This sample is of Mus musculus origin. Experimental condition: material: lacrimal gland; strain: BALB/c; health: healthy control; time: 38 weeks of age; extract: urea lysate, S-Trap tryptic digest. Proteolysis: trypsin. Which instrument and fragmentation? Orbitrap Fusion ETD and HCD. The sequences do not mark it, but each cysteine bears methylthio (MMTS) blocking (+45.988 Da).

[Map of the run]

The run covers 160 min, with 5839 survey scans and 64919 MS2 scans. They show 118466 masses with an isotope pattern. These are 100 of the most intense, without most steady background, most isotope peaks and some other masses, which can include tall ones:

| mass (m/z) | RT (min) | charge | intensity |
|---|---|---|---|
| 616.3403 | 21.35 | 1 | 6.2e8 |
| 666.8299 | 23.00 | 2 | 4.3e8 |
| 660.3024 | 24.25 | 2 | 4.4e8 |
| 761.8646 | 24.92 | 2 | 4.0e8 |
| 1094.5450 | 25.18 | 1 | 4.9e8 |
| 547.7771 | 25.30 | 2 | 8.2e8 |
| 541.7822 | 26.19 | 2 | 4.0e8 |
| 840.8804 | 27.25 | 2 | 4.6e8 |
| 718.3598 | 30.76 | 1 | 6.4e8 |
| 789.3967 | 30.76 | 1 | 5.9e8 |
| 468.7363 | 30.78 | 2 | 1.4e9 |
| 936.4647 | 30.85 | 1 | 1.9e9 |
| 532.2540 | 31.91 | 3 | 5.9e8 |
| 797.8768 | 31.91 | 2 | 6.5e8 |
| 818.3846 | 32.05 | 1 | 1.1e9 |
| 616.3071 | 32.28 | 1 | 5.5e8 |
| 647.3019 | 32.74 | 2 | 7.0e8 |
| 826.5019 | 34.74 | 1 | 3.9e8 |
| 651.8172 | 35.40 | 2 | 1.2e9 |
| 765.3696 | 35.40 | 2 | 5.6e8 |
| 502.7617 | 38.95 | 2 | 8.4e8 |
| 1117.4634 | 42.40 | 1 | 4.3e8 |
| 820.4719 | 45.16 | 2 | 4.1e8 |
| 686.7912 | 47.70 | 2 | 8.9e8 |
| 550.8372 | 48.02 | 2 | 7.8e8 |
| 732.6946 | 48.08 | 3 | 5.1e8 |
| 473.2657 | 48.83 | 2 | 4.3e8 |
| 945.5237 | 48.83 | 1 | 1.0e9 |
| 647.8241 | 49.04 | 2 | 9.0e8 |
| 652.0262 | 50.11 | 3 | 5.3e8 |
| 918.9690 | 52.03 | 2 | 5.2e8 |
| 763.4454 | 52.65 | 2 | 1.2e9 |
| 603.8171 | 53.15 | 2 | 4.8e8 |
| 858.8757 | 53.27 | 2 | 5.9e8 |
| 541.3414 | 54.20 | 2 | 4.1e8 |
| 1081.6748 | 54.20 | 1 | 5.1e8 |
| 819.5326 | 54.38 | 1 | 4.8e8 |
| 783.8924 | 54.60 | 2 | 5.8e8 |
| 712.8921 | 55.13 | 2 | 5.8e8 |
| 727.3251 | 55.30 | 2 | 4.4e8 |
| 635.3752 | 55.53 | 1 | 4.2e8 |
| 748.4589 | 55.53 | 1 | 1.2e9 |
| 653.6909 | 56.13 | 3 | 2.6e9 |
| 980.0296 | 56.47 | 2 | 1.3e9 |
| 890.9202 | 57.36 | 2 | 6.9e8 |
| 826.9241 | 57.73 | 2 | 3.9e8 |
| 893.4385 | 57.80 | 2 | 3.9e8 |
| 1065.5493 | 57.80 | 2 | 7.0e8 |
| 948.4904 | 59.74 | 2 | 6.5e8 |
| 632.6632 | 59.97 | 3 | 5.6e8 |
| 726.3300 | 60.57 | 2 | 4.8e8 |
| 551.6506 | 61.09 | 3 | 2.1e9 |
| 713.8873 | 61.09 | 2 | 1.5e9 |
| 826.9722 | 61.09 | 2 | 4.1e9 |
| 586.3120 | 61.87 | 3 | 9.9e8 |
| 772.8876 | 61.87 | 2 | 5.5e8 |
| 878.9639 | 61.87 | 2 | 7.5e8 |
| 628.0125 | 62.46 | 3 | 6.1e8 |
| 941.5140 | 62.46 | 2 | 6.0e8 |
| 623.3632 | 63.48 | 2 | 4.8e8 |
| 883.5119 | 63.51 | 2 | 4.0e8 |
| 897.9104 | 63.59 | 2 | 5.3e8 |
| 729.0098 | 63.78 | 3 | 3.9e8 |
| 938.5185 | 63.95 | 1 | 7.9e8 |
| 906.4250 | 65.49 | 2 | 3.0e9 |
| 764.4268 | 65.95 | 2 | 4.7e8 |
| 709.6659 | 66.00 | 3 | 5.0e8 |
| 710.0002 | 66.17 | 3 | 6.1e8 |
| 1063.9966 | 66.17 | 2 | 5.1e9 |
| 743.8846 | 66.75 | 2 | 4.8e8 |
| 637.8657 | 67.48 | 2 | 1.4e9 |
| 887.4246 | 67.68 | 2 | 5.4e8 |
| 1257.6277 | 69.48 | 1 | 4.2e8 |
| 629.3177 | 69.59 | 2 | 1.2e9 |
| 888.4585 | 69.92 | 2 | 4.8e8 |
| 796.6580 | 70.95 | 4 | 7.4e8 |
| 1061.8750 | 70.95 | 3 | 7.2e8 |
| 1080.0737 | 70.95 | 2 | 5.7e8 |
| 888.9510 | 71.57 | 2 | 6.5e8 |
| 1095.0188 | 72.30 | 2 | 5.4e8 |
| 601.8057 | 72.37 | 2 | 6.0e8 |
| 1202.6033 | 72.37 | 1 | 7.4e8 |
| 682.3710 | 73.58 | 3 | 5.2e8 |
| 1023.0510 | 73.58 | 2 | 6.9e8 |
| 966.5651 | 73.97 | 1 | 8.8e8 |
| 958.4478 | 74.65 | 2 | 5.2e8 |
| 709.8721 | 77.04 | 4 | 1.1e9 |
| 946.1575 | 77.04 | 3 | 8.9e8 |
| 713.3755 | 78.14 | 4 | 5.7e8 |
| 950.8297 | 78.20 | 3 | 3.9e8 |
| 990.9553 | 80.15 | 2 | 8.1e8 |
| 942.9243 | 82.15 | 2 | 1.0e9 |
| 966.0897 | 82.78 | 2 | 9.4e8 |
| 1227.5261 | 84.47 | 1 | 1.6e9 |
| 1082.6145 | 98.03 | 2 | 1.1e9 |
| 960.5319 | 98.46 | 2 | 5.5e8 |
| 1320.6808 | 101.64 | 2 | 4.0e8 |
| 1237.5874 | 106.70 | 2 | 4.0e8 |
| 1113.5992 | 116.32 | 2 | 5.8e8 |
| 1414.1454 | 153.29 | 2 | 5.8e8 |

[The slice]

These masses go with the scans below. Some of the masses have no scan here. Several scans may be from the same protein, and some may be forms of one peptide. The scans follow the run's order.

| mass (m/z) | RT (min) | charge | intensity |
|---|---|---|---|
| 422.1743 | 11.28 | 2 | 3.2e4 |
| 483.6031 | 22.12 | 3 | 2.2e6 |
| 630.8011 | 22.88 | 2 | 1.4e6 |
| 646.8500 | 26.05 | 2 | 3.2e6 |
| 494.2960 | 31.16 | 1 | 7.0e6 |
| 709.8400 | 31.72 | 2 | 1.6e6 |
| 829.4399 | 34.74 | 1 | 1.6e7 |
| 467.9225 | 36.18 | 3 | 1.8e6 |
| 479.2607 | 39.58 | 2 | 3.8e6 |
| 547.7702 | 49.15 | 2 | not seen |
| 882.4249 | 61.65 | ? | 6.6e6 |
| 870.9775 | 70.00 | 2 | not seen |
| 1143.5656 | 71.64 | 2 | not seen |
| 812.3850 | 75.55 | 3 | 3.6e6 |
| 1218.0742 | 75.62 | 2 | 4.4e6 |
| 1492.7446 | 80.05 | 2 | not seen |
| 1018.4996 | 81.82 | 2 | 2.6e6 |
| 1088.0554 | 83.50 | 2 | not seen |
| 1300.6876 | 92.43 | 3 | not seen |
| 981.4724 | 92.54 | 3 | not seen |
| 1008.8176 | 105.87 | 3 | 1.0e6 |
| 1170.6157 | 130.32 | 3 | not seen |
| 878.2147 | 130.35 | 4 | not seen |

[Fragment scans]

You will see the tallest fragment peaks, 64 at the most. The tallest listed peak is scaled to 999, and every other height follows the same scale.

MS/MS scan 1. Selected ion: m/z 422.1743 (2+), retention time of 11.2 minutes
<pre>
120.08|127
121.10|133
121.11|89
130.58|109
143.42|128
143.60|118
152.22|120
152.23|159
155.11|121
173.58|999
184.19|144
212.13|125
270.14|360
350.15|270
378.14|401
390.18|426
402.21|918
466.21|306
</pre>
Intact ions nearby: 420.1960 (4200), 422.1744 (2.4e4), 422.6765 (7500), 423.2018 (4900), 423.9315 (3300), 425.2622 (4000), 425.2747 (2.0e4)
Proposed peptide: unassigned

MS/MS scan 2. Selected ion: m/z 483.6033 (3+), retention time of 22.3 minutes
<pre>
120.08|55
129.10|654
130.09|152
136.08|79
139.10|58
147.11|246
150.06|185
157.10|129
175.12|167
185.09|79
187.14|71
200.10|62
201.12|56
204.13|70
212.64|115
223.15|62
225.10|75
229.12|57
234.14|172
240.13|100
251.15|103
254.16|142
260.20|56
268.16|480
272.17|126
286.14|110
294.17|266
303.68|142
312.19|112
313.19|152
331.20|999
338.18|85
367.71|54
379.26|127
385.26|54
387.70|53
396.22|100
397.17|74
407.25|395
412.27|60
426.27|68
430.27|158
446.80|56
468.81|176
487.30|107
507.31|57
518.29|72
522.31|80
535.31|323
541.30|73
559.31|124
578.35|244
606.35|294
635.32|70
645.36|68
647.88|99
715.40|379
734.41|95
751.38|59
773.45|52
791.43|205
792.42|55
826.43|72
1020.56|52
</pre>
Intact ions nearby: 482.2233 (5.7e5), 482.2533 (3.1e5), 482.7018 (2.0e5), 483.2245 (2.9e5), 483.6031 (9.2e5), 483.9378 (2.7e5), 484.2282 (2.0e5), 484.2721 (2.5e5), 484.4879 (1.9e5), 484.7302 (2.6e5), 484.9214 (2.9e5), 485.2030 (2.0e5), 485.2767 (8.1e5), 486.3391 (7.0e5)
Proposed peptide: RHLQAQGVEVPSK
Chance of being right: 0.99
Peak annotations: y1-H2O at 129.10, y1-NH3 at 130.09, y1 at 147.11, y3-H2O²⁺ at 157.10, int PS at 185.09, int QA at 200.10, int VE-CO at 201.12, b3²⁺ at 204.13, int HL-CO at 223.15, int VE at 229.12, y2 at 234.14, int HL at 251.15, b4²⁺ at 268.16, int GVE at 286.14, b2 at 294.17, b5²⁺ at 303.68, y3-H2O at 313.19, y3 at 331.20, b6²⁺ at 367.71, a3 at 379.26, b7-NH3²⁺ at 387.70, b7²⁺ at 396.22, b3 at 407.25, y4 at 430.27, a4 at 507.31, b4-NH3 at 518.29, b4 at 535.31, y5-H2O at 541.30, y5 at 559.31, a5 at 578.35, b5 at 606.35, y7 at 715.40, b6 at 734.41, b7 at 791.43, y8-NH3 at 826.43

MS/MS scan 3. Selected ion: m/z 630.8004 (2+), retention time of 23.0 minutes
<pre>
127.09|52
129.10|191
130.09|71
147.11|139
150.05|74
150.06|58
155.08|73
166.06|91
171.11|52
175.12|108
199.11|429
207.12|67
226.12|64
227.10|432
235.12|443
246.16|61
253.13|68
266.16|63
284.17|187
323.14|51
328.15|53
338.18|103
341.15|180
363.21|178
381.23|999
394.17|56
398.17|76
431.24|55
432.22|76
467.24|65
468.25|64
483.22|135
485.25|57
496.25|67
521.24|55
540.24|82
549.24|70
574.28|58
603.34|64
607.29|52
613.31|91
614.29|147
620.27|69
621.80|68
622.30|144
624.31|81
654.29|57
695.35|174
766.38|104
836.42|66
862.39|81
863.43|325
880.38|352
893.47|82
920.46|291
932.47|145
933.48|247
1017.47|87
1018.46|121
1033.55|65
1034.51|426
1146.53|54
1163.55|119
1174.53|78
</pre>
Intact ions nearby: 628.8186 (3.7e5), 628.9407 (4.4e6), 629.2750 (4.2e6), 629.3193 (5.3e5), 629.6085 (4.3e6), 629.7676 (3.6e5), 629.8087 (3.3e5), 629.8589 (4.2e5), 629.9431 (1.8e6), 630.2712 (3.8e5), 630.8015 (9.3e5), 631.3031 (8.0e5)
Proposed peptide: PENGPAAQDPHK
Chance of being right: 0.99
Peak annotations: int GP-CO at 127.09, y1-H2O at 129.10, y1-NH3 at 130.09, y1 at 147.11, int GP at 155.08, a2 at 199.11, int PH-CO at 207.12, int GPA at 226.12, b2 at 227.10, int PH at 235.12, y2-H2O at 266.16, y2 at 284.17, b3-H2O at 323.14, b3 at 341.15, y3-H2O at 363.21, y3 at 381.23, b4 at 398.17, y8²⁺ at 432.22, int PAAQD at 483.22, y4 at 496.25, b6-NH3 at 549.24, b7-NH3 at 620.27, parent-H2O²⁺ at 621.80, parent-NH3²⁺ at 622.30, y5 at 624.31, y6 at 695.35, y7 at 766.38, y8 at 863.43, b9 at 880.38, y9 at 920.46, y10-NH3 at 1017.47, y10 at 1034.51, y11 at 1163.55

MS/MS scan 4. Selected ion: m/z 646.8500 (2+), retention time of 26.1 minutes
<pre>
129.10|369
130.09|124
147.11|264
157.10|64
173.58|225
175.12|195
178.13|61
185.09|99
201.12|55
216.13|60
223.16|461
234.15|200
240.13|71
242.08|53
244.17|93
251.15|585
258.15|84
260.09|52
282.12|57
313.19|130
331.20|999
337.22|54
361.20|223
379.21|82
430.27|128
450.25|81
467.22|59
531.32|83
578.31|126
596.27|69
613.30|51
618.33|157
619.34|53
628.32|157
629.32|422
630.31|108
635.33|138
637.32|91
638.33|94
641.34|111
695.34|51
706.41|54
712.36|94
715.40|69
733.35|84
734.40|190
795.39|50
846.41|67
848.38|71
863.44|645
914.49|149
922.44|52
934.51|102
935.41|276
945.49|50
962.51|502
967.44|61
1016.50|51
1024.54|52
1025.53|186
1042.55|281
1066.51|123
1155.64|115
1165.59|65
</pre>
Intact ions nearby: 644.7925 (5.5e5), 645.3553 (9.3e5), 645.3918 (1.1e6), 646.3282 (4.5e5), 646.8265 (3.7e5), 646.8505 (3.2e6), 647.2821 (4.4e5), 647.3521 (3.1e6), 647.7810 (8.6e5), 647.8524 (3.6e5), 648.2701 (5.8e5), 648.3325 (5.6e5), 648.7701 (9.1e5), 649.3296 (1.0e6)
Compared with scan 2, this peptide measures about 156.10 Da lighter. Shared peaks include that scan's y1, y2, y3, y4 and y7. Moved by the same mass: scan 2's b3 to 251.15 (b2 here), b4 to 379.21 (b3 here), b5 to 450.25 (b4 here), b6 to 578.31 (b5 here), b7 to 635.33 (b6 here).
Proposed peptide: HLQAQGVEVPSK
Chance of being right: 0.99
Peak annotations: y1-H2O at 129.10, y1-NH3 at 130.09, y1 at 147.11, int GV at 157.10, int PS at 185.09, y2-H2O at 216.13, a2 at 223.16, y2 at 234.15, b2 at 251.15, y3-H2O at 313.19, y3 at 331.20, b3-H2O at 361.20, b3 at 379.21, y4 at 430.27, b4 at 450.25, b5 at 578.31, b6 at 635.33, y7 at 715.40, b7 at 734.40, b8-NH3 at 846.41, b8 at 863.44, y9 at 914.49, a9 at 934.51, b9-NH3 at 945.49, b9 at 962.51, y10-H2O at 1024.54, y10-NH3 at 1025.53, y10 at 1042.55, y11 at 1155.64

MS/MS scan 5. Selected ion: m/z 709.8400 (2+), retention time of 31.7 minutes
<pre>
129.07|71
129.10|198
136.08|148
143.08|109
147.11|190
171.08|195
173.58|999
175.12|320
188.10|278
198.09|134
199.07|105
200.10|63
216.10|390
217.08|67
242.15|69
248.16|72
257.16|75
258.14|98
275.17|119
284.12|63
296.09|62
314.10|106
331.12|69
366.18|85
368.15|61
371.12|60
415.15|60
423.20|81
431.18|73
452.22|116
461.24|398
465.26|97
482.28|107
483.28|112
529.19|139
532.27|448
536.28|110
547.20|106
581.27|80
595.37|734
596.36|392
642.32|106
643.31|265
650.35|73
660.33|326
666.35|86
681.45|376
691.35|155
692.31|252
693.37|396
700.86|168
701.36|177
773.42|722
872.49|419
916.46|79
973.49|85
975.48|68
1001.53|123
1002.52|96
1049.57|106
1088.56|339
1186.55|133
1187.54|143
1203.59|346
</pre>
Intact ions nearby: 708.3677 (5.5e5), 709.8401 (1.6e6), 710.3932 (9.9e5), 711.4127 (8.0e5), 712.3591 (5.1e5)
Proposed peptide: NTDSEVLQAGEQK
Chance of being right: 0.99
Peak annotations: int AG at 129.07, y1-H2O at 129.10, y1 at 147.11, a2 at 188.10, b2-H2O at 198.09, b2-NH3 at 199.07, int QA at 200.10, b2 at 216.10, int TD at 217.08, y2-H2O at 257.16, y2-NH3 at 258.14, y2 at 275.17, b3-NH3 at 314.10, b3 at 331.12, int DSEV at 431.18, y4 at 461.24, b5-H2O at 529.19, y5 at 532.27, b5 at 547.20, y6-H2O at 642.32, y6-NH3 at 643.31, y6 at 660.33, y7 at 773.42, y8 at 872.49, y9 at 1001.53, y10 at 1088.56, y11-NH3 at 1186.55, y11 at 1203.59

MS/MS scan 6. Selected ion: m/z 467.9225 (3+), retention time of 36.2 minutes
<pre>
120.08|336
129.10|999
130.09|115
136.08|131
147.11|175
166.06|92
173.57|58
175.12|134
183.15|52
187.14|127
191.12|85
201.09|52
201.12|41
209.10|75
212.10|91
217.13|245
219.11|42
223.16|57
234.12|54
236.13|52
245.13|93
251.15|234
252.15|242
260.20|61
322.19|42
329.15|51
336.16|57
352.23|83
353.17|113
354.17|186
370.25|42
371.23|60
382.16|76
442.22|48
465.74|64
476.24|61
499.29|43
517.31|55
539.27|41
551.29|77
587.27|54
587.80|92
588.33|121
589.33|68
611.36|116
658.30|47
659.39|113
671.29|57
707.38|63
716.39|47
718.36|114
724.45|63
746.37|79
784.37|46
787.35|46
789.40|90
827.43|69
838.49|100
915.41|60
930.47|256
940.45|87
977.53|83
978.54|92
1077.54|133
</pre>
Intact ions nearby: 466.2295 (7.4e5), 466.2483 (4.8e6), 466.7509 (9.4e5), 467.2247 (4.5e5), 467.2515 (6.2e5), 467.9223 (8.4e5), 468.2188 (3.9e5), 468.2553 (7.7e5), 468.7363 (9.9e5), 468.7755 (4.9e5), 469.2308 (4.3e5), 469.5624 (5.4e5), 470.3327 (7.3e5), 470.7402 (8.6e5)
Proposed peptide: VKPFMT(-h2o)GAAEQIK
Chance of being right: 0.85
Peak annotations: immonium F at 120.08, y1-H2O at 129.10, y1-NH3 at 130.09, y1 at 147.11, int T(-h2o)GA at 212.10, y2 at 260.20, int AEQ at 329.15, y3-H2O at 370.25, y3-NH3 at 371.23, y9²⁺ at 465.74, y4-H2O at 499.29, y10²⁺ at 539.27, int PFMT(-h2o)GA at 587.27, y11²⁺ at 587.80, y5 at 588.33, y7 at 716.39, y9 at 930.47, y10 at 1077.54

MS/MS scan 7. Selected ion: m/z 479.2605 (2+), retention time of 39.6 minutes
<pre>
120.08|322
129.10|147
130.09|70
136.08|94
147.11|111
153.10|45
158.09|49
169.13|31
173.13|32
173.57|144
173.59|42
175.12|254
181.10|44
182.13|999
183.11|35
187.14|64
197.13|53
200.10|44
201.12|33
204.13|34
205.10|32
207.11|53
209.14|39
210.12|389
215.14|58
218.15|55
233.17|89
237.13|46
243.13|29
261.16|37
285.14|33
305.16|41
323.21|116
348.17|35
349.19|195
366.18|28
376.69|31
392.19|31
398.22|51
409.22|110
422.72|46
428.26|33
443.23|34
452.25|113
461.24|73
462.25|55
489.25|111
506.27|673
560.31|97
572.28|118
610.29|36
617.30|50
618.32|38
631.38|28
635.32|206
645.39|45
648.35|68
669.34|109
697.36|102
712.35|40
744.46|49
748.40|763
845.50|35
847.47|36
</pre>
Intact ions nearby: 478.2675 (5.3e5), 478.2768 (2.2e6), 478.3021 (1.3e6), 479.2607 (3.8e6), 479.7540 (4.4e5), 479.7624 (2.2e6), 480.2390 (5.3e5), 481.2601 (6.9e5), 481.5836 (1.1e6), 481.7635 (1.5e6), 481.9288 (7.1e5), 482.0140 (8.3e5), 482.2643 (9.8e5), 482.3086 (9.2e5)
Proposed peptide: LFHVEQGK
Chance of being right: 0.85
Peak annotations: immonium F at 120.08, y1-H2O at 129.10, y1-NH3 at 130.09, y1 at 147.11, y2 at 204.13, a2 at 233.17, b2 at 261.16, y6²⁺ at 349.19, b3 at 398.22, y7²⁺ at 422.72, y4-H2O at 443.23, y4 at 461.24, y5 at 560.31, y6 at 697.36

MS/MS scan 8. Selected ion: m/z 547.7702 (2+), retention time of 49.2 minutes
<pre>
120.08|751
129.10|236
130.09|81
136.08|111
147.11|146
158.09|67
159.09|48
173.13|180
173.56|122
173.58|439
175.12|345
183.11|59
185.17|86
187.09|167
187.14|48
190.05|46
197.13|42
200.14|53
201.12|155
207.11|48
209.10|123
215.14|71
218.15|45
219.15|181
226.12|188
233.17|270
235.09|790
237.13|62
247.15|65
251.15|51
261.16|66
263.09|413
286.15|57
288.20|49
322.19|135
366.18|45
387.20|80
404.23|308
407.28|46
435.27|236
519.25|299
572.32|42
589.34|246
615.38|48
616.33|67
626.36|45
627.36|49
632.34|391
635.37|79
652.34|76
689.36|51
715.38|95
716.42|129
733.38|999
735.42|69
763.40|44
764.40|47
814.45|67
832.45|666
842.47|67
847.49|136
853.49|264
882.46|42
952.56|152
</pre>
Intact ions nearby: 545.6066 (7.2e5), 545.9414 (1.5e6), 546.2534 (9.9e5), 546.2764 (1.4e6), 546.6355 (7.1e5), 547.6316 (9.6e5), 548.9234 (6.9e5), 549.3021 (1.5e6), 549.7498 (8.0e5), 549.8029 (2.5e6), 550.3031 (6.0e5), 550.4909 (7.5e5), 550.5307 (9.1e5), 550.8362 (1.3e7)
Proposed peptide: CLVTLDTQR
Chance of being right: 0.99
Peak annotations: y1-NH3 at 158.09, int VT-CO at 173.13, y1 at 175.12, int VT-H2O at 183.11, int TL-CO at 187.14, int TL-H2O at 197.13, int VT at 201.12, int TL at 215.14, a2 at 235.09, b2 at 263.09, y2-NH3 at 286.15, y3-NH3 at 387.20, y3 at 404.23, y4 at 519.25, y5 at 632.34, y6-H2O at 715.38, y6 at 733.38, y7 at 832.45

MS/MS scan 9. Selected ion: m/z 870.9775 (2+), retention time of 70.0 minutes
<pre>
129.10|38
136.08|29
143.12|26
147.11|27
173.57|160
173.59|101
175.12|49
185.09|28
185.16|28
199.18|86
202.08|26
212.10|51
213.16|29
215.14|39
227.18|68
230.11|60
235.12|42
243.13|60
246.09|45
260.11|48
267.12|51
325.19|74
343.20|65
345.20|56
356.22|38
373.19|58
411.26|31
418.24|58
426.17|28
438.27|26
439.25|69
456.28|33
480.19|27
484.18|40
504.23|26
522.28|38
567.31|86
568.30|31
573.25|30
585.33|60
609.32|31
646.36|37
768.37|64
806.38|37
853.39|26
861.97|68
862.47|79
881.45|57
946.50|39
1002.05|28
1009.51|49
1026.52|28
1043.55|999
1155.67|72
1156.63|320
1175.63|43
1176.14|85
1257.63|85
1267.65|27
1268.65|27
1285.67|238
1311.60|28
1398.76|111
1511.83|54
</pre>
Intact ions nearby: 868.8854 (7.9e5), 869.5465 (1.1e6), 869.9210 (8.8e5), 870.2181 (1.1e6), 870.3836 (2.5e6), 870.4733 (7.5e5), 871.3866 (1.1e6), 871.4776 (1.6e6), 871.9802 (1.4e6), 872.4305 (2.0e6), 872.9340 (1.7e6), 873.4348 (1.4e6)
Proposed peptide: QTLLELPSNVVEGSVR
Chance of being right: 0.99
Peak annotations: y1 at 175.12, int PS at 185.09, int LL-CO at 199.18, int SN at 202.08, b2-H2O at 212.10, int TL at 215.14, int LL at 227.18, b2 at 230.11, int LE at 243.13, b3-H2O at 325.19, b3 at 343.20, int LLE at 356.22, y4 at 418.24, b4-H2O at 438.27, b4-NH3 at 439.25, b4 at 456.28, y10²⁺ at 522.28, b5-H2O at 567.31, b5-NH3 at 568.30, b5 at 585.33, y6 at 646.36, parent-H2O²⁺ at 861.97, parent-NH3²⁺ at 862.47, y9 at 946.50, y10-NH3 at 1026.52, y10 at 1043.55, y11 at 1156.63, y12-H2O at 1267.65, y12-NH3 at 1268.65, y12 at 1285.67, y13 at 1398.76, y14 at 1511.83

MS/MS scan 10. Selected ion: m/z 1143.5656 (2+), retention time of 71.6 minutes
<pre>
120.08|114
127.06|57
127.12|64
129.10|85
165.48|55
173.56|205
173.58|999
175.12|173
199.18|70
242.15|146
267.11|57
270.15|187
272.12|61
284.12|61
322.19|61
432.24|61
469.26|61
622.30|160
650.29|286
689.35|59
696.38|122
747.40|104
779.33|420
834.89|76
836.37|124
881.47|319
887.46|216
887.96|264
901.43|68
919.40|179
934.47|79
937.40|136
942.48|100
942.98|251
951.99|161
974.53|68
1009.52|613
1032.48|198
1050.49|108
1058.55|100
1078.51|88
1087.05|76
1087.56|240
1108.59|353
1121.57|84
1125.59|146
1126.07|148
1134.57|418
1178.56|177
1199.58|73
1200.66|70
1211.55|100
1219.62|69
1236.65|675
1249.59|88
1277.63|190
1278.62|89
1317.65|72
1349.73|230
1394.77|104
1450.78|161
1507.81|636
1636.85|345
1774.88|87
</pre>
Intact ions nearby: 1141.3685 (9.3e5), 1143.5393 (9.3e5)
Proposed peptide: (ac)-AGVDQHEGTIQVQGQNLFFR
Chance of being right: 0.99
Peak annotations: immonium F at 120.08, y1 at 175.12, a3 at 242.15, int HE at 267.11, b3 at 270.15, int GVD at 272.12, y2 at 322.19, y3 at 469.26, a6 at 622.30, b6 at 650.29, y5 at 696.38, b7 at 779.33, y7 at 881.47, y15²⁺ at 887.46, y15²⁺ isotope at 887.96, b9-H2O at 919.40, b9 at 937.40, y16-H2O²⁺ at 942.48, y16-NH3²⁺ at 942.98, y8 at 1009.52, b10-H2O at 1032.48, b10 at 1050.49, y19²⁺ at 1087.05, y9 at 1108.59, parent-H2O²⁺ at 1134.57, b11 at 1178.56, y10-NH3 at 1219.62, y10 at 1236.65, y11 at 1349.73, y12 at 1450.78, y13 at 1507.81, y14 at 1636.85

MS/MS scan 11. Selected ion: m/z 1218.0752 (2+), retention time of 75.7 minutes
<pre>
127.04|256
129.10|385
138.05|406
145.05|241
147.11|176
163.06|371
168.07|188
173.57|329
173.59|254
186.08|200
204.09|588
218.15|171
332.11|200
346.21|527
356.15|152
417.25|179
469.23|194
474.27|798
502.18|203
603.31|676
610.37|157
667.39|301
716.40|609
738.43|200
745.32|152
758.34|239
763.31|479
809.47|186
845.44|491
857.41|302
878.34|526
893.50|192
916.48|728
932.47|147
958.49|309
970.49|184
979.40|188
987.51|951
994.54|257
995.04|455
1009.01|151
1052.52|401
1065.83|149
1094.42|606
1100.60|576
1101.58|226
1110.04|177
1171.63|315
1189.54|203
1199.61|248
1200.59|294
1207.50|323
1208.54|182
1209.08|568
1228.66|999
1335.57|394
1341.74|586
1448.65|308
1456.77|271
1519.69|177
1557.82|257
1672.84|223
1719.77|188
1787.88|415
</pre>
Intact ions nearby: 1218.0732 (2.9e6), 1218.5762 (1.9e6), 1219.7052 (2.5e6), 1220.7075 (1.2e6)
Proposed peptide: SEDSTKDDTDLGALAAEIEGAGAAK
Chance of being right: 0.99
Peak annotations: y1-H2O at 129.10, y1 at 147.11, y2 at 218.15, b3 at 332.11, y4 at 346.21, y5 at 417.25, y6 at 474.27, b5-H2O at 502.18, y7 at 603.31, y8 at 716.40, b7 at 763.31, y9 at 845.44, b8 at 878.34, y10 at 916.48, y20²⁺ at 958.49, y11-NH3 at 970.49, b9 at 979.40, y11 at 987.51, y21²⁺ at 1009.01, y22²⁺ at 1052.52, b10 at 1094.42, y12 at 1100.60, y23²⁺ at 1110.04, y13 at 1171.63, b11 at 1207.50, parent-H2O²⁺ at 1209.08, y14 at 1228.66, b13 at 1335.57, y15 at 1341.74, b14 at 1448.65, y16 at 1456.77, b15 at 1519.69, y17 at 1557.82, y18 at 1672.84, b17 at 1719.77, y19 at 1787.88

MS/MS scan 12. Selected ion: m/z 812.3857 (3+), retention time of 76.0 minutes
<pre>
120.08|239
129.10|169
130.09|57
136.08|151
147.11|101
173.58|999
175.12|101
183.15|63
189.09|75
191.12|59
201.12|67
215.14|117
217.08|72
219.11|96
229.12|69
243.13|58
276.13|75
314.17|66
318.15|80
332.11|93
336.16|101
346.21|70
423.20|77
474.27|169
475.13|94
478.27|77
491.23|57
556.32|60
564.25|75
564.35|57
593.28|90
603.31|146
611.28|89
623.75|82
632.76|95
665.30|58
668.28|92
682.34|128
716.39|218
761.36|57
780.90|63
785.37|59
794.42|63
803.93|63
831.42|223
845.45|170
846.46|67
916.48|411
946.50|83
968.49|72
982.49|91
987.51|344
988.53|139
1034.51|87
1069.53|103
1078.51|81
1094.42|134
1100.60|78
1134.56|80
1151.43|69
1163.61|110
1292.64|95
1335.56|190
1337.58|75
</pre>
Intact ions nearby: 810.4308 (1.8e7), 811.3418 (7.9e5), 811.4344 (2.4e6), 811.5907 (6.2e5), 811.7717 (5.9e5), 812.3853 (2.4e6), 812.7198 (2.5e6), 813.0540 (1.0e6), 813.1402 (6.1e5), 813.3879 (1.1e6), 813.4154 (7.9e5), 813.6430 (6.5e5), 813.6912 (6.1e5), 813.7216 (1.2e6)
The same neutral mass as scan 11, in a different charge state and at about the same time. Shared peaks include scan 11's y4, y6, y7, y8, y9, y10, y11 and y12.
Proposed peptide: SEDSTKDDTDLGALAAEIEGAGAAK
Chance of being right: 0.99
Peak annotations: y1-H2O at 129.10, y1-NH3 at 130.09, y1 at 147.11, a2 at 189.09, y2-NH3 at 201.12, b2 at 217.08, int AEI at 314.17, b3 at 332.11, y4 at 346.21, y6 at 474.27, y7 at 603.31, b12-H2O²⁺ at 623.75, b12²⁺ at 632.76, b13²⁺ at 668.28, y8 at 716.39, y9 at 845.45, y10 at 916.48, y11 at 987.51, b10 at 1094.42, y12 at 1100.60, b13 at 1335.56

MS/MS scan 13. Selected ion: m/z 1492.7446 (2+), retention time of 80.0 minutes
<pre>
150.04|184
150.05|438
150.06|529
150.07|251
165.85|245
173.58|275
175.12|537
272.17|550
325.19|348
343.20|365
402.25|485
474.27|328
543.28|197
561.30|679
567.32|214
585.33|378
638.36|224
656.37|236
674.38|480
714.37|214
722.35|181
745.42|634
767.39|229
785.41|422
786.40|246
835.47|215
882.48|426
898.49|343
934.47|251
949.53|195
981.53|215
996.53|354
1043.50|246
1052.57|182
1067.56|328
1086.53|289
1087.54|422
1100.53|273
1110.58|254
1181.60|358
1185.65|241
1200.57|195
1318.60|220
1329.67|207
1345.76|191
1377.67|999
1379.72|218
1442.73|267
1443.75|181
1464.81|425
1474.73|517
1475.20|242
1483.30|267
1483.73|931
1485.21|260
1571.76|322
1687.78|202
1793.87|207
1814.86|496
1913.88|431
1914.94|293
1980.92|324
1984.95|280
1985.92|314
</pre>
Proposed peptide: LTQLEAELTAVQDENFNANHALSGLER with an M+1 precursor
Chance of being right: 0.99
Peak annotations: y1 at 175.12, b3-H2O at 325.19, b3 at 343.20, y4 at 474.27, y5 at 561.30, b5-H2O at 567.32, b5 at 585.33, b6-H2O at 638.36, b6 at 656.37, y6 at 674.38, y7 at 745.42, b7-H2O at 767.39, b7 at 785.41, y8 at 882.48, b8 at 898.49, b9-H2O at 981.53, y9 at 996.53, y19²⁺ at 1043.50, b10-H2O at 1052.57, y10 at 1067.56, y11 at 1181.60, y13 at 1442.73, parent-NH3²⁺ at 1483.73, y14 at 1571.76, y16 at 1814.86, y18 at 1984.95

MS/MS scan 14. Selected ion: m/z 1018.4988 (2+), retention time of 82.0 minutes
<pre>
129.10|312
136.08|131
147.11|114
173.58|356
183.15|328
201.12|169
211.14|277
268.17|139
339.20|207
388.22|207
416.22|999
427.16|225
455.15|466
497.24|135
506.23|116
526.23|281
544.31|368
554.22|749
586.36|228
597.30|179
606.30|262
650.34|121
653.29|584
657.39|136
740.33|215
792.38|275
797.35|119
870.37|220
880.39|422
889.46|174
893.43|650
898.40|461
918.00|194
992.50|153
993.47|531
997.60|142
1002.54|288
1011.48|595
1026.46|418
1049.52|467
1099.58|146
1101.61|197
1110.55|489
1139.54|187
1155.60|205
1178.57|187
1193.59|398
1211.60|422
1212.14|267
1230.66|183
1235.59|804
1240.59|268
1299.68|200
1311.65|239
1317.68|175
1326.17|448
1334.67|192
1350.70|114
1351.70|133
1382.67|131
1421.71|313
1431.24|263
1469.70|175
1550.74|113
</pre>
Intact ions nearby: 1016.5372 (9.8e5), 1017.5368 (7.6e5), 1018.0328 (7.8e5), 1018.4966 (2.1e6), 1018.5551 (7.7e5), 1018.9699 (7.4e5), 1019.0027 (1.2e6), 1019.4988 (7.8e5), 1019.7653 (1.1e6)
Proposed peptide: DIPLQSAATLGVNPCTAYR
Chance of being right: 0.90
Peak annotations: immonium Y at 136.08, a2 at 201.12, y7 at 870.37, y9 at 1026.46, y10 at 1139.54, y11 at 1240.59, y13 at 1382.67, y14 at 1469.70

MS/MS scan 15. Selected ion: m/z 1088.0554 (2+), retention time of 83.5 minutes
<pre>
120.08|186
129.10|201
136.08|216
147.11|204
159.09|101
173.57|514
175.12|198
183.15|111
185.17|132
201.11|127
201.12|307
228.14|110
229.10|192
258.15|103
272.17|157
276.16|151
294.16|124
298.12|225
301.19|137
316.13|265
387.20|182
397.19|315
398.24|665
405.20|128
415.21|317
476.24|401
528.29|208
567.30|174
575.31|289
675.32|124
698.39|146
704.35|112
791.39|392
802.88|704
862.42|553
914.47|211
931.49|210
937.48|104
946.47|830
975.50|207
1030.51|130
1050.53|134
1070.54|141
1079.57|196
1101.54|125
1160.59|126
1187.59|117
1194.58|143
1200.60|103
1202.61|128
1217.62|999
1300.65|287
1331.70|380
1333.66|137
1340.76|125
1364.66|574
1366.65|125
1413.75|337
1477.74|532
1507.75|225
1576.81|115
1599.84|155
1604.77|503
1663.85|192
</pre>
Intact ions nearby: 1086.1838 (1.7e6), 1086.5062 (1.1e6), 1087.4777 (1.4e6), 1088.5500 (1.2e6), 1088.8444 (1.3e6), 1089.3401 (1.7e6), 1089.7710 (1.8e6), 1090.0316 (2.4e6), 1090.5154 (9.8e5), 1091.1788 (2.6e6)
Proposed peptide: LGIPMSVLM(ox)GANIASEVAEEK
Chance of being right: 0.99
Peak annotations: y1-H2O at 129.10, y1 at 147.11, y2-H2O at 258.15, y2 at 276.16, int PMS-H2O at 298.12, int PMS at 316.13, y3-H2O at 387.20, y3 at 405.20, int PMSV at 415.21, y4 at 476.24, int PMSVL at 528.29, y5 at 575.31, int PMSVLM(ox) at 675.32, b7 at 698.39, y6 at 704.35, y7 at 791.39, y8 at 862.42, y18-CH4SO²⁺ at 914.47, y18-H2O²⁺ at 937.48, y18²⁺ at 946.47, y9 at 975.50, parent-NH3²⁺ at 1079.57, y11 at 1160.59, b12 at 1200.60, y12 at 1217.62, y13-CH4SO at 1300.65, y13 at 1364.66, y14 at 1477.74, y15 at 1576.81, y16-CH4SO at 1599.84, y16 at 1663.85

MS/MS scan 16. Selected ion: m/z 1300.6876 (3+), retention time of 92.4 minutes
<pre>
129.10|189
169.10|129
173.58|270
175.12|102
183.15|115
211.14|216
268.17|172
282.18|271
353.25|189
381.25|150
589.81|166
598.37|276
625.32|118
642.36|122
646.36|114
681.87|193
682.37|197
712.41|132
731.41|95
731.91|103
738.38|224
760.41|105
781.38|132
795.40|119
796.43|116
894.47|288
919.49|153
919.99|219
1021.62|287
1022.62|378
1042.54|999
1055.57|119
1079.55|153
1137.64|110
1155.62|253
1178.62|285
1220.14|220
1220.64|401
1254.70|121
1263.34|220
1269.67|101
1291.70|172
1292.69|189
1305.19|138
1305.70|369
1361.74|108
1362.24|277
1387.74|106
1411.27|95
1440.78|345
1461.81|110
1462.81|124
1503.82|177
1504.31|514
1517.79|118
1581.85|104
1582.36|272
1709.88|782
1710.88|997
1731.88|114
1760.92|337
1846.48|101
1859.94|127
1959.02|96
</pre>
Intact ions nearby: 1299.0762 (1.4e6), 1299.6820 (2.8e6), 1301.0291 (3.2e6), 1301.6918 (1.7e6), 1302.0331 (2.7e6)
Proposed peptide: LPAVGGNEGVGQVIAVGSSVSALKPGDWVIPANAGLGTWR
Chance of being right: 0.90
Peak annotations: int PA at 169.10, y1 at 175.12, a2 at 183.15, b2 at 211.14, int PAV at 268.17, b3 at 282.18, a4 at 353.25, b4 at 381.25, b8 at 738.38, y7 at 760.41, b9 at 795.40, b10 at 894.47, y17²⁺ at 919.49, y17²⁺ isotope at 919.99, y10 at 1042.54, b12 at 1079.55, y11 at 1155.62, b13 at 1178.62, y24²⁺ at 1220.14, y24²⁺ isotope at 1220.64, y12 at 1254.70, y25²⁺ at 1269.67, b14 at 1291.70, b14 isotope at 1292.69, y26²⁺ at 1305.19, y26²⁺ isotope at 1305.70, y27²⁺ at 1361.74, y27²⁺ isotope at 1362.24, y28²⁺ at 1411.27, y13 at 1440.78, b16 at 1461.81, b16 isotope at 1462.81, y30²⁺ at 1503.82, y30²⁺ isotope at 1504.31, y32²⁺ at 1581.85, y32²⁺ isotope at 1582.36, y16 at 1709.88, y16 isotope at 1710.88
Likely also present: FGNPLLVQDVESYDPVLNPVLNR (2+), giving y5 at 598.37, b6 at 642.36, y6 at 712.41, y9 at 1021.62

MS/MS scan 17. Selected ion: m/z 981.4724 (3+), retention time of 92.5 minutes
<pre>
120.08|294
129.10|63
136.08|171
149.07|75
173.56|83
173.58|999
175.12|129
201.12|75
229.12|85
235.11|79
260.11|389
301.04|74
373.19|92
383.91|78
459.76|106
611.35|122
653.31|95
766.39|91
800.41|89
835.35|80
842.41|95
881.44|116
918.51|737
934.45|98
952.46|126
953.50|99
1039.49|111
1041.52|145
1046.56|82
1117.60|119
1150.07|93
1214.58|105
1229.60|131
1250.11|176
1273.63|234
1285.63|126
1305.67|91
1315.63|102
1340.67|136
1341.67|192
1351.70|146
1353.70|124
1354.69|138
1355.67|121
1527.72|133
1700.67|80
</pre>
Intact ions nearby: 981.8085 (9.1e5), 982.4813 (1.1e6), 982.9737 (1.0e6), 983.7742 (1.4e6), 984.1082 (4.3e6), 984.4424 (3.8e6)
Proposed peptide: MQLAAESLQ(deam)EADKWSTLSADIEETFK
Chance of being right: 0.60
Peak annotations: immonium F at 120.08, y1-H2O at 129.10, b2 at 260.11, b3 at 373.19, y5 at 653.31, y6 at 766.39, y7 at 881.44, y8-H2O at 934.45, y8 at 952.46, y9 at 1039.49, y20²⁺ at 1150.07, y21²⁺ at 1214.58, y22²⁺ at 1250.11, y23²⁺ at 1285.63, y12 at 1340.67, y12 isotope at 1341.67

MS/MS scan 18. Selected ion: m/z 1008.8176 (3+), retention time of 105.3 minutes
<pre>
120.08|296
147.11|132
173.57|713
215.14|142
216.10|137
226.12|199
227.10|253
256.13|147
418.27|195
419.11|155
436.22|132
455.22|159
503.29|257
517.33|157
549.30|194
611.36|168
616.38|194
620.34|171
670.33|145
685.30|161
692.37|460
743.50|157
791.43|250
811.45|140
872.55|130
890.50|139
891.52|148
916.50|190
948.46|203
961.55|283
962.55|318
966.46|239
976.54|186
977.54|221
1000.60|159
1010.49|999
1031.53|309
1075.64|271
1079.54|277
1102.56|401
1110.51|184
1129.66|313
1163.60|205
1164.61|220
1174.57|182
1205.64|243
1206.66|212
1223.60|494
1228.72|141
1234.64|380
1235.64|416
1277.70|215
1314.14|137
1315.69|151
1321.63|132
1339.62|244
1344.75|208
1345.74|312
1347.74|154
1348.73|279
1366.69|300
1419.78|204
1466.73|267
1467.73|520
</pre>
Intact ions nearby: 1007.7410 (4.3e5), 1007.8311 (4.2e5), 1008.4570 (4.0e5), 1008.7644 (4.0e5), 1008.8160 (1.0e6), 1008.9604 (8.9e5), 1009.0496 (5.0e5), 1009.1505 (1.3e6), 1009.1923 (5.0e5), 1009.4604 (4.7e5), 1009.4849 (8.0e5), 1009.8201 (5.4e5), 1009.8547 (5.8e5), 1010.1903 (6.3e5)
Proposed peptide: LPFPPEQGDELPELDNMADNWLGSIAR
Chance of being right: 0.90
Peak annotations: immonium F at 120.08, y5 at 503.29, y6 at 616.38, y8 at 916.50, y9 at 1031.53, y10 at 1102.56, b10 at 1110.51, b11 at 1223.60

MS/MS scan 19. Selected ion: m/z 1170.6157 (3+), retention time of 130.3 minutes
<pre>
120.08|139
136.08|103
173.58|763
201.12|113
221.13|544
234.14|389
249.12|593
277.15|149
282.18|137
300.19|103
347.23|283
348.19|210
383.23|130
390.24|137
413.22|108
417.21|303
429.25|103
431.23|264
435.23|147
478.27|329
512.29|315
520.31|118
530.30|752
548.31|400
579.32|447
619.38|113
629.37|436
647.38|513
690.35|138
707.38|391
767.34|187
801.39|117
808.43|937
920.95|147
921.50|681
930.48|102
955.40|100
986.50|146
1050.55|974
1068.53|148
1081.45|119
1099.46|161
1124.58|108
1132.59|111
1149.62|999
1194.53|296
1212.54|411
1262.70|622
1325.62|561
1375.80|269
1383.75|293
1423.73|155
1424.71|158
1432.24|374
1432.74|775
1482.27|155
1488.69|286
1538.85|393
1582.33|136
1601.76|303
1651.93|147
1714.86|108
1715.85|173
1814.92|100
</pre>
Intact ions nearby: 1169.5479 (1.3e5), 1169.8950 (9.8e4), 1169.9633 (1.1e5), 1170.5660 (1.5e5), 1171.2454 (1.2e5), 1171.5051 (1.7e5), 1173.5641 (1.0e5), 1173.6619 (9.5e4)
Proposed peptide: TFVSLVPTSAHTGDGMGSLIYLLVELTQTMLSK
Chance of being right: 0.99
Peak annotations: immonium F at 120.08, immonium Y at 136.08, int SL at 201.12, a2 at 221.13, y2 at 234.14, b2 at 249.12, int IY at 277.15, int VSL-H2O at 282.18, int VSL at 300.19, y3 at 347.23, b3 at 348.19, int LIY at 390.24, b4-H2O at 417.21, b4 at 435.23, y4 at 478.27, a5 at 520.31, b5-H2O at 530.30, b5 at 548.31, y5 at 579.32, b6-H2O at 629.37, b6 at 647.38, y6-NH3 at 690.35, y6 at 707.38, b16²⁺ at 801.39, y7 at 808.43, b19-H2O²⁺ at 920.95, y8 at 921.50, b20²⁺ at 986.50, y9 at 1050.55, b22²⁺ at 1124.58, y10-NH3 at 1132.59, y10 at 1149.62, y11 at 1262.70, y12 at 1375.80, y27-NH3²⁺ at 1423.73, y27²⁺ at 1432.24, y27²⁺ isotope at 1432.74, y13 at 1538.85, b16 at 1601.76, y14 at 1651.93

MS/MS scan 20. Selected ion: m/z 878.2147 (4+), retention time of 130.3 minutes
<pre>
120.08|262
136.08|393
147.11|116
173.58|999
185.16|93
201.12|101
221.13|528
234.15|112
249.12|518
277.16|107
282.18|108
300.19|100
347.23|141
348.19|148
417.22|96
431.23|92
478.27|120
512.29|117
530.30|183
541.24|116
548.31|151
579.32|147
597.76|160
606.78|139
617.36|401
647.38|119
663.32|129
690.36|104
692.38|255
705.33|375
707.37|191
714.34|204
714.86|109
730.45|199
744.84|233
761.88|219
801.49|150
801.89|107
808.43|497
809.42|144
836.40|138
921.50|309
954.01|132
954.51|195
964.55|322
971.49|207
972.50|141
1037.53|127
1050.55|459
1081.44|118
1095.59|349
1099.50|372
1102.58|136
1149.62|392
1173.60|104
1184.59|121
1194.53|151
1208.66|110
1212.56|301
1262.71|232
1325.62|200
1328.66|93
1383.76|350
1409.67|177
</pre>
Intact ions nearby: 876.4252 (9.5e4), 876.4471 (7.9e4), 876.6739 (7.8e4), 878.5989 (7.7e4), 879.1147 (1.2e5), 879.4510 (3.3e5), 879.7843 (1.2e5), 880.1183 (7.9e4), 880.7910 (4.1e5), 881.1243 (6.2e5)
The same neutral mass as scan 19, at another charge and at about the same time. The peaks in common include that scan's y4, y5, y6, y7, y8, y9, y10 and y11.
Proposed peptide: TFVSLVPTSAHTGDGMGSLIYLLVELTQTMLSK
Chance of being right: 0.90
Peak annotations: immonium F at 120.08, immonium Y at 136.08, y1 at 147.11, a2 at 221.13, y2 at 234.15, b2 at 249.12, int VSL-H2O at 282.18, int VSL at 300.19, y3 at 347.23, b3 at 348.19, b4-H2O at 417.22, y4 at 478.27, b5-H2O at 530.30, b5 at 548.31, y5 at 579.32, b6 at 647.38, y6-NH3 at 690.36, y6 at 707.37, y7 at 808.43, y8 at 921.50, y9 at 1050.55, y10 at 1149.62, y11 at 1262.71
Likely also present: LPSFSSSYTELQSIMYALGVGASVK (3+), giving y7 at 617.36, y8 at 730.45, y10 at 964.55, y11 at 1095.59, b10 at 1099.50

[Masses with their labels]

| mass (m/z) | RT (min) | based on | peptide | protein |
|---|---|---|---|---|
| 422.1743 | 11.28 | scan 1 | unknown | - |
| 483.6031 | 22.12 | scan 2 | RHLQAQGVEVPSK | Eif5b |
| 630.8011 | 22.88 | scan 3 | PENGPAAQDPHK | Ogdh |
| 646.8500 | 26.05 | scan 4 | HLQAQGVEVPSK | Eif5b |
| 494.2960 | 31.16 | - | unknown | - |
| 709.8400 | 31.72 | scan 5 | NTDSEVLQAGEQK | A2ml1 |
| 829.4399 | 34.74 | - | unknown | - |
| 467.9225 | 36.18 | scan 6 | VKPFMT(-h2o)GAAEQIK | Tpt1 |
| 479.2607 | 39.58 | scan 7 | LFHVEQGK | Asrgl1 |
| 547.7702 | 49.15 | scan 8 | CLVTLDTQR | Mfge8 |
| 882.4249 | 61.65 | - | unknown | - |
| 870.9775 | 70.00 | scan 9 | QTLLELPSNVVEGSVR | A2ml1 |
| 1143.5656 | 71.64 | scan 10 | (ac)-AGVDQHEGTIQVQGQNLFFR | Abhd14b |
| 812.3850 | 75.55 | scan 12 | SEDSTKDDTDLGALAAEIEGAGAAK | Eif5b |
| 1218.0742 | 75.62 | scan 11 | SEDSTKDDTDLGALAAEIEGAGAAK | Eif5b |
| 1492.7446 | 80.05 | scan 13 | LTQLEAELTAVQDENFNANHALSGLER with an M+1 precursor | Lamb2 |
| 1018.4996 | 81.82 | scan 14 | DIPLQSAATLGVNPCTAYR | Mecr |
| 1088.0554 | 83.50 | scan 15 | LGIPMSVLM(ox)GANIASEVAEEK | Gpd1 |
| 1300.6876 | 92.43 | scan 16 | LPAVGGNEGVGQVIAVGSSVSALKPGDWVIPANAGLGTWR | Mecr |
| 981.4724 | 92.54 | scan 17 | MQLAAESLQ(deam)EADKWSTLSADIEETFK (uncertain) | Cog7, if the peptide is right |
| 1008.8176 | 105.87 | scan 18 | LPFPPEQGDELPELDNMADNWLGSIAR | Cog7 |
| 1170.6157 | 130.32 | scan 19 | TFVSLVPTSAHTGDGMGSLIYLLVELTQTMLSK | Eif5b |
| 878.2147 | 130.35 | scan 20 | TFVSLVPTSAHTGDGMGSLIYLLVELTQTMLSK | Eif5b |

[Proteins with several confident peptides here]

- Scans 2, 4, 11, 12, 19 and 20: 4 peptides of Eukaryotic translation initiation factor 5B (Eif5b, Q05D44). These scans cover residues 9-33, 423-435 and 812-844 of its 1216 residues.
- Scans 5 and 9: 2 peptides of Alpha-2-macroglobulin-like protein 1 (A2ml1, Q3UU35). These scans cover residues 841-853 and 928-943 of its 1456 residues.
- Scans 14 and 16: 2 peptides of Enoyl-[acyl-carrier-protein] reductase, mitochondrial (Mecr, Q9DCS3). These scans cover residues 100-139 and 155-173 of its 373 residues.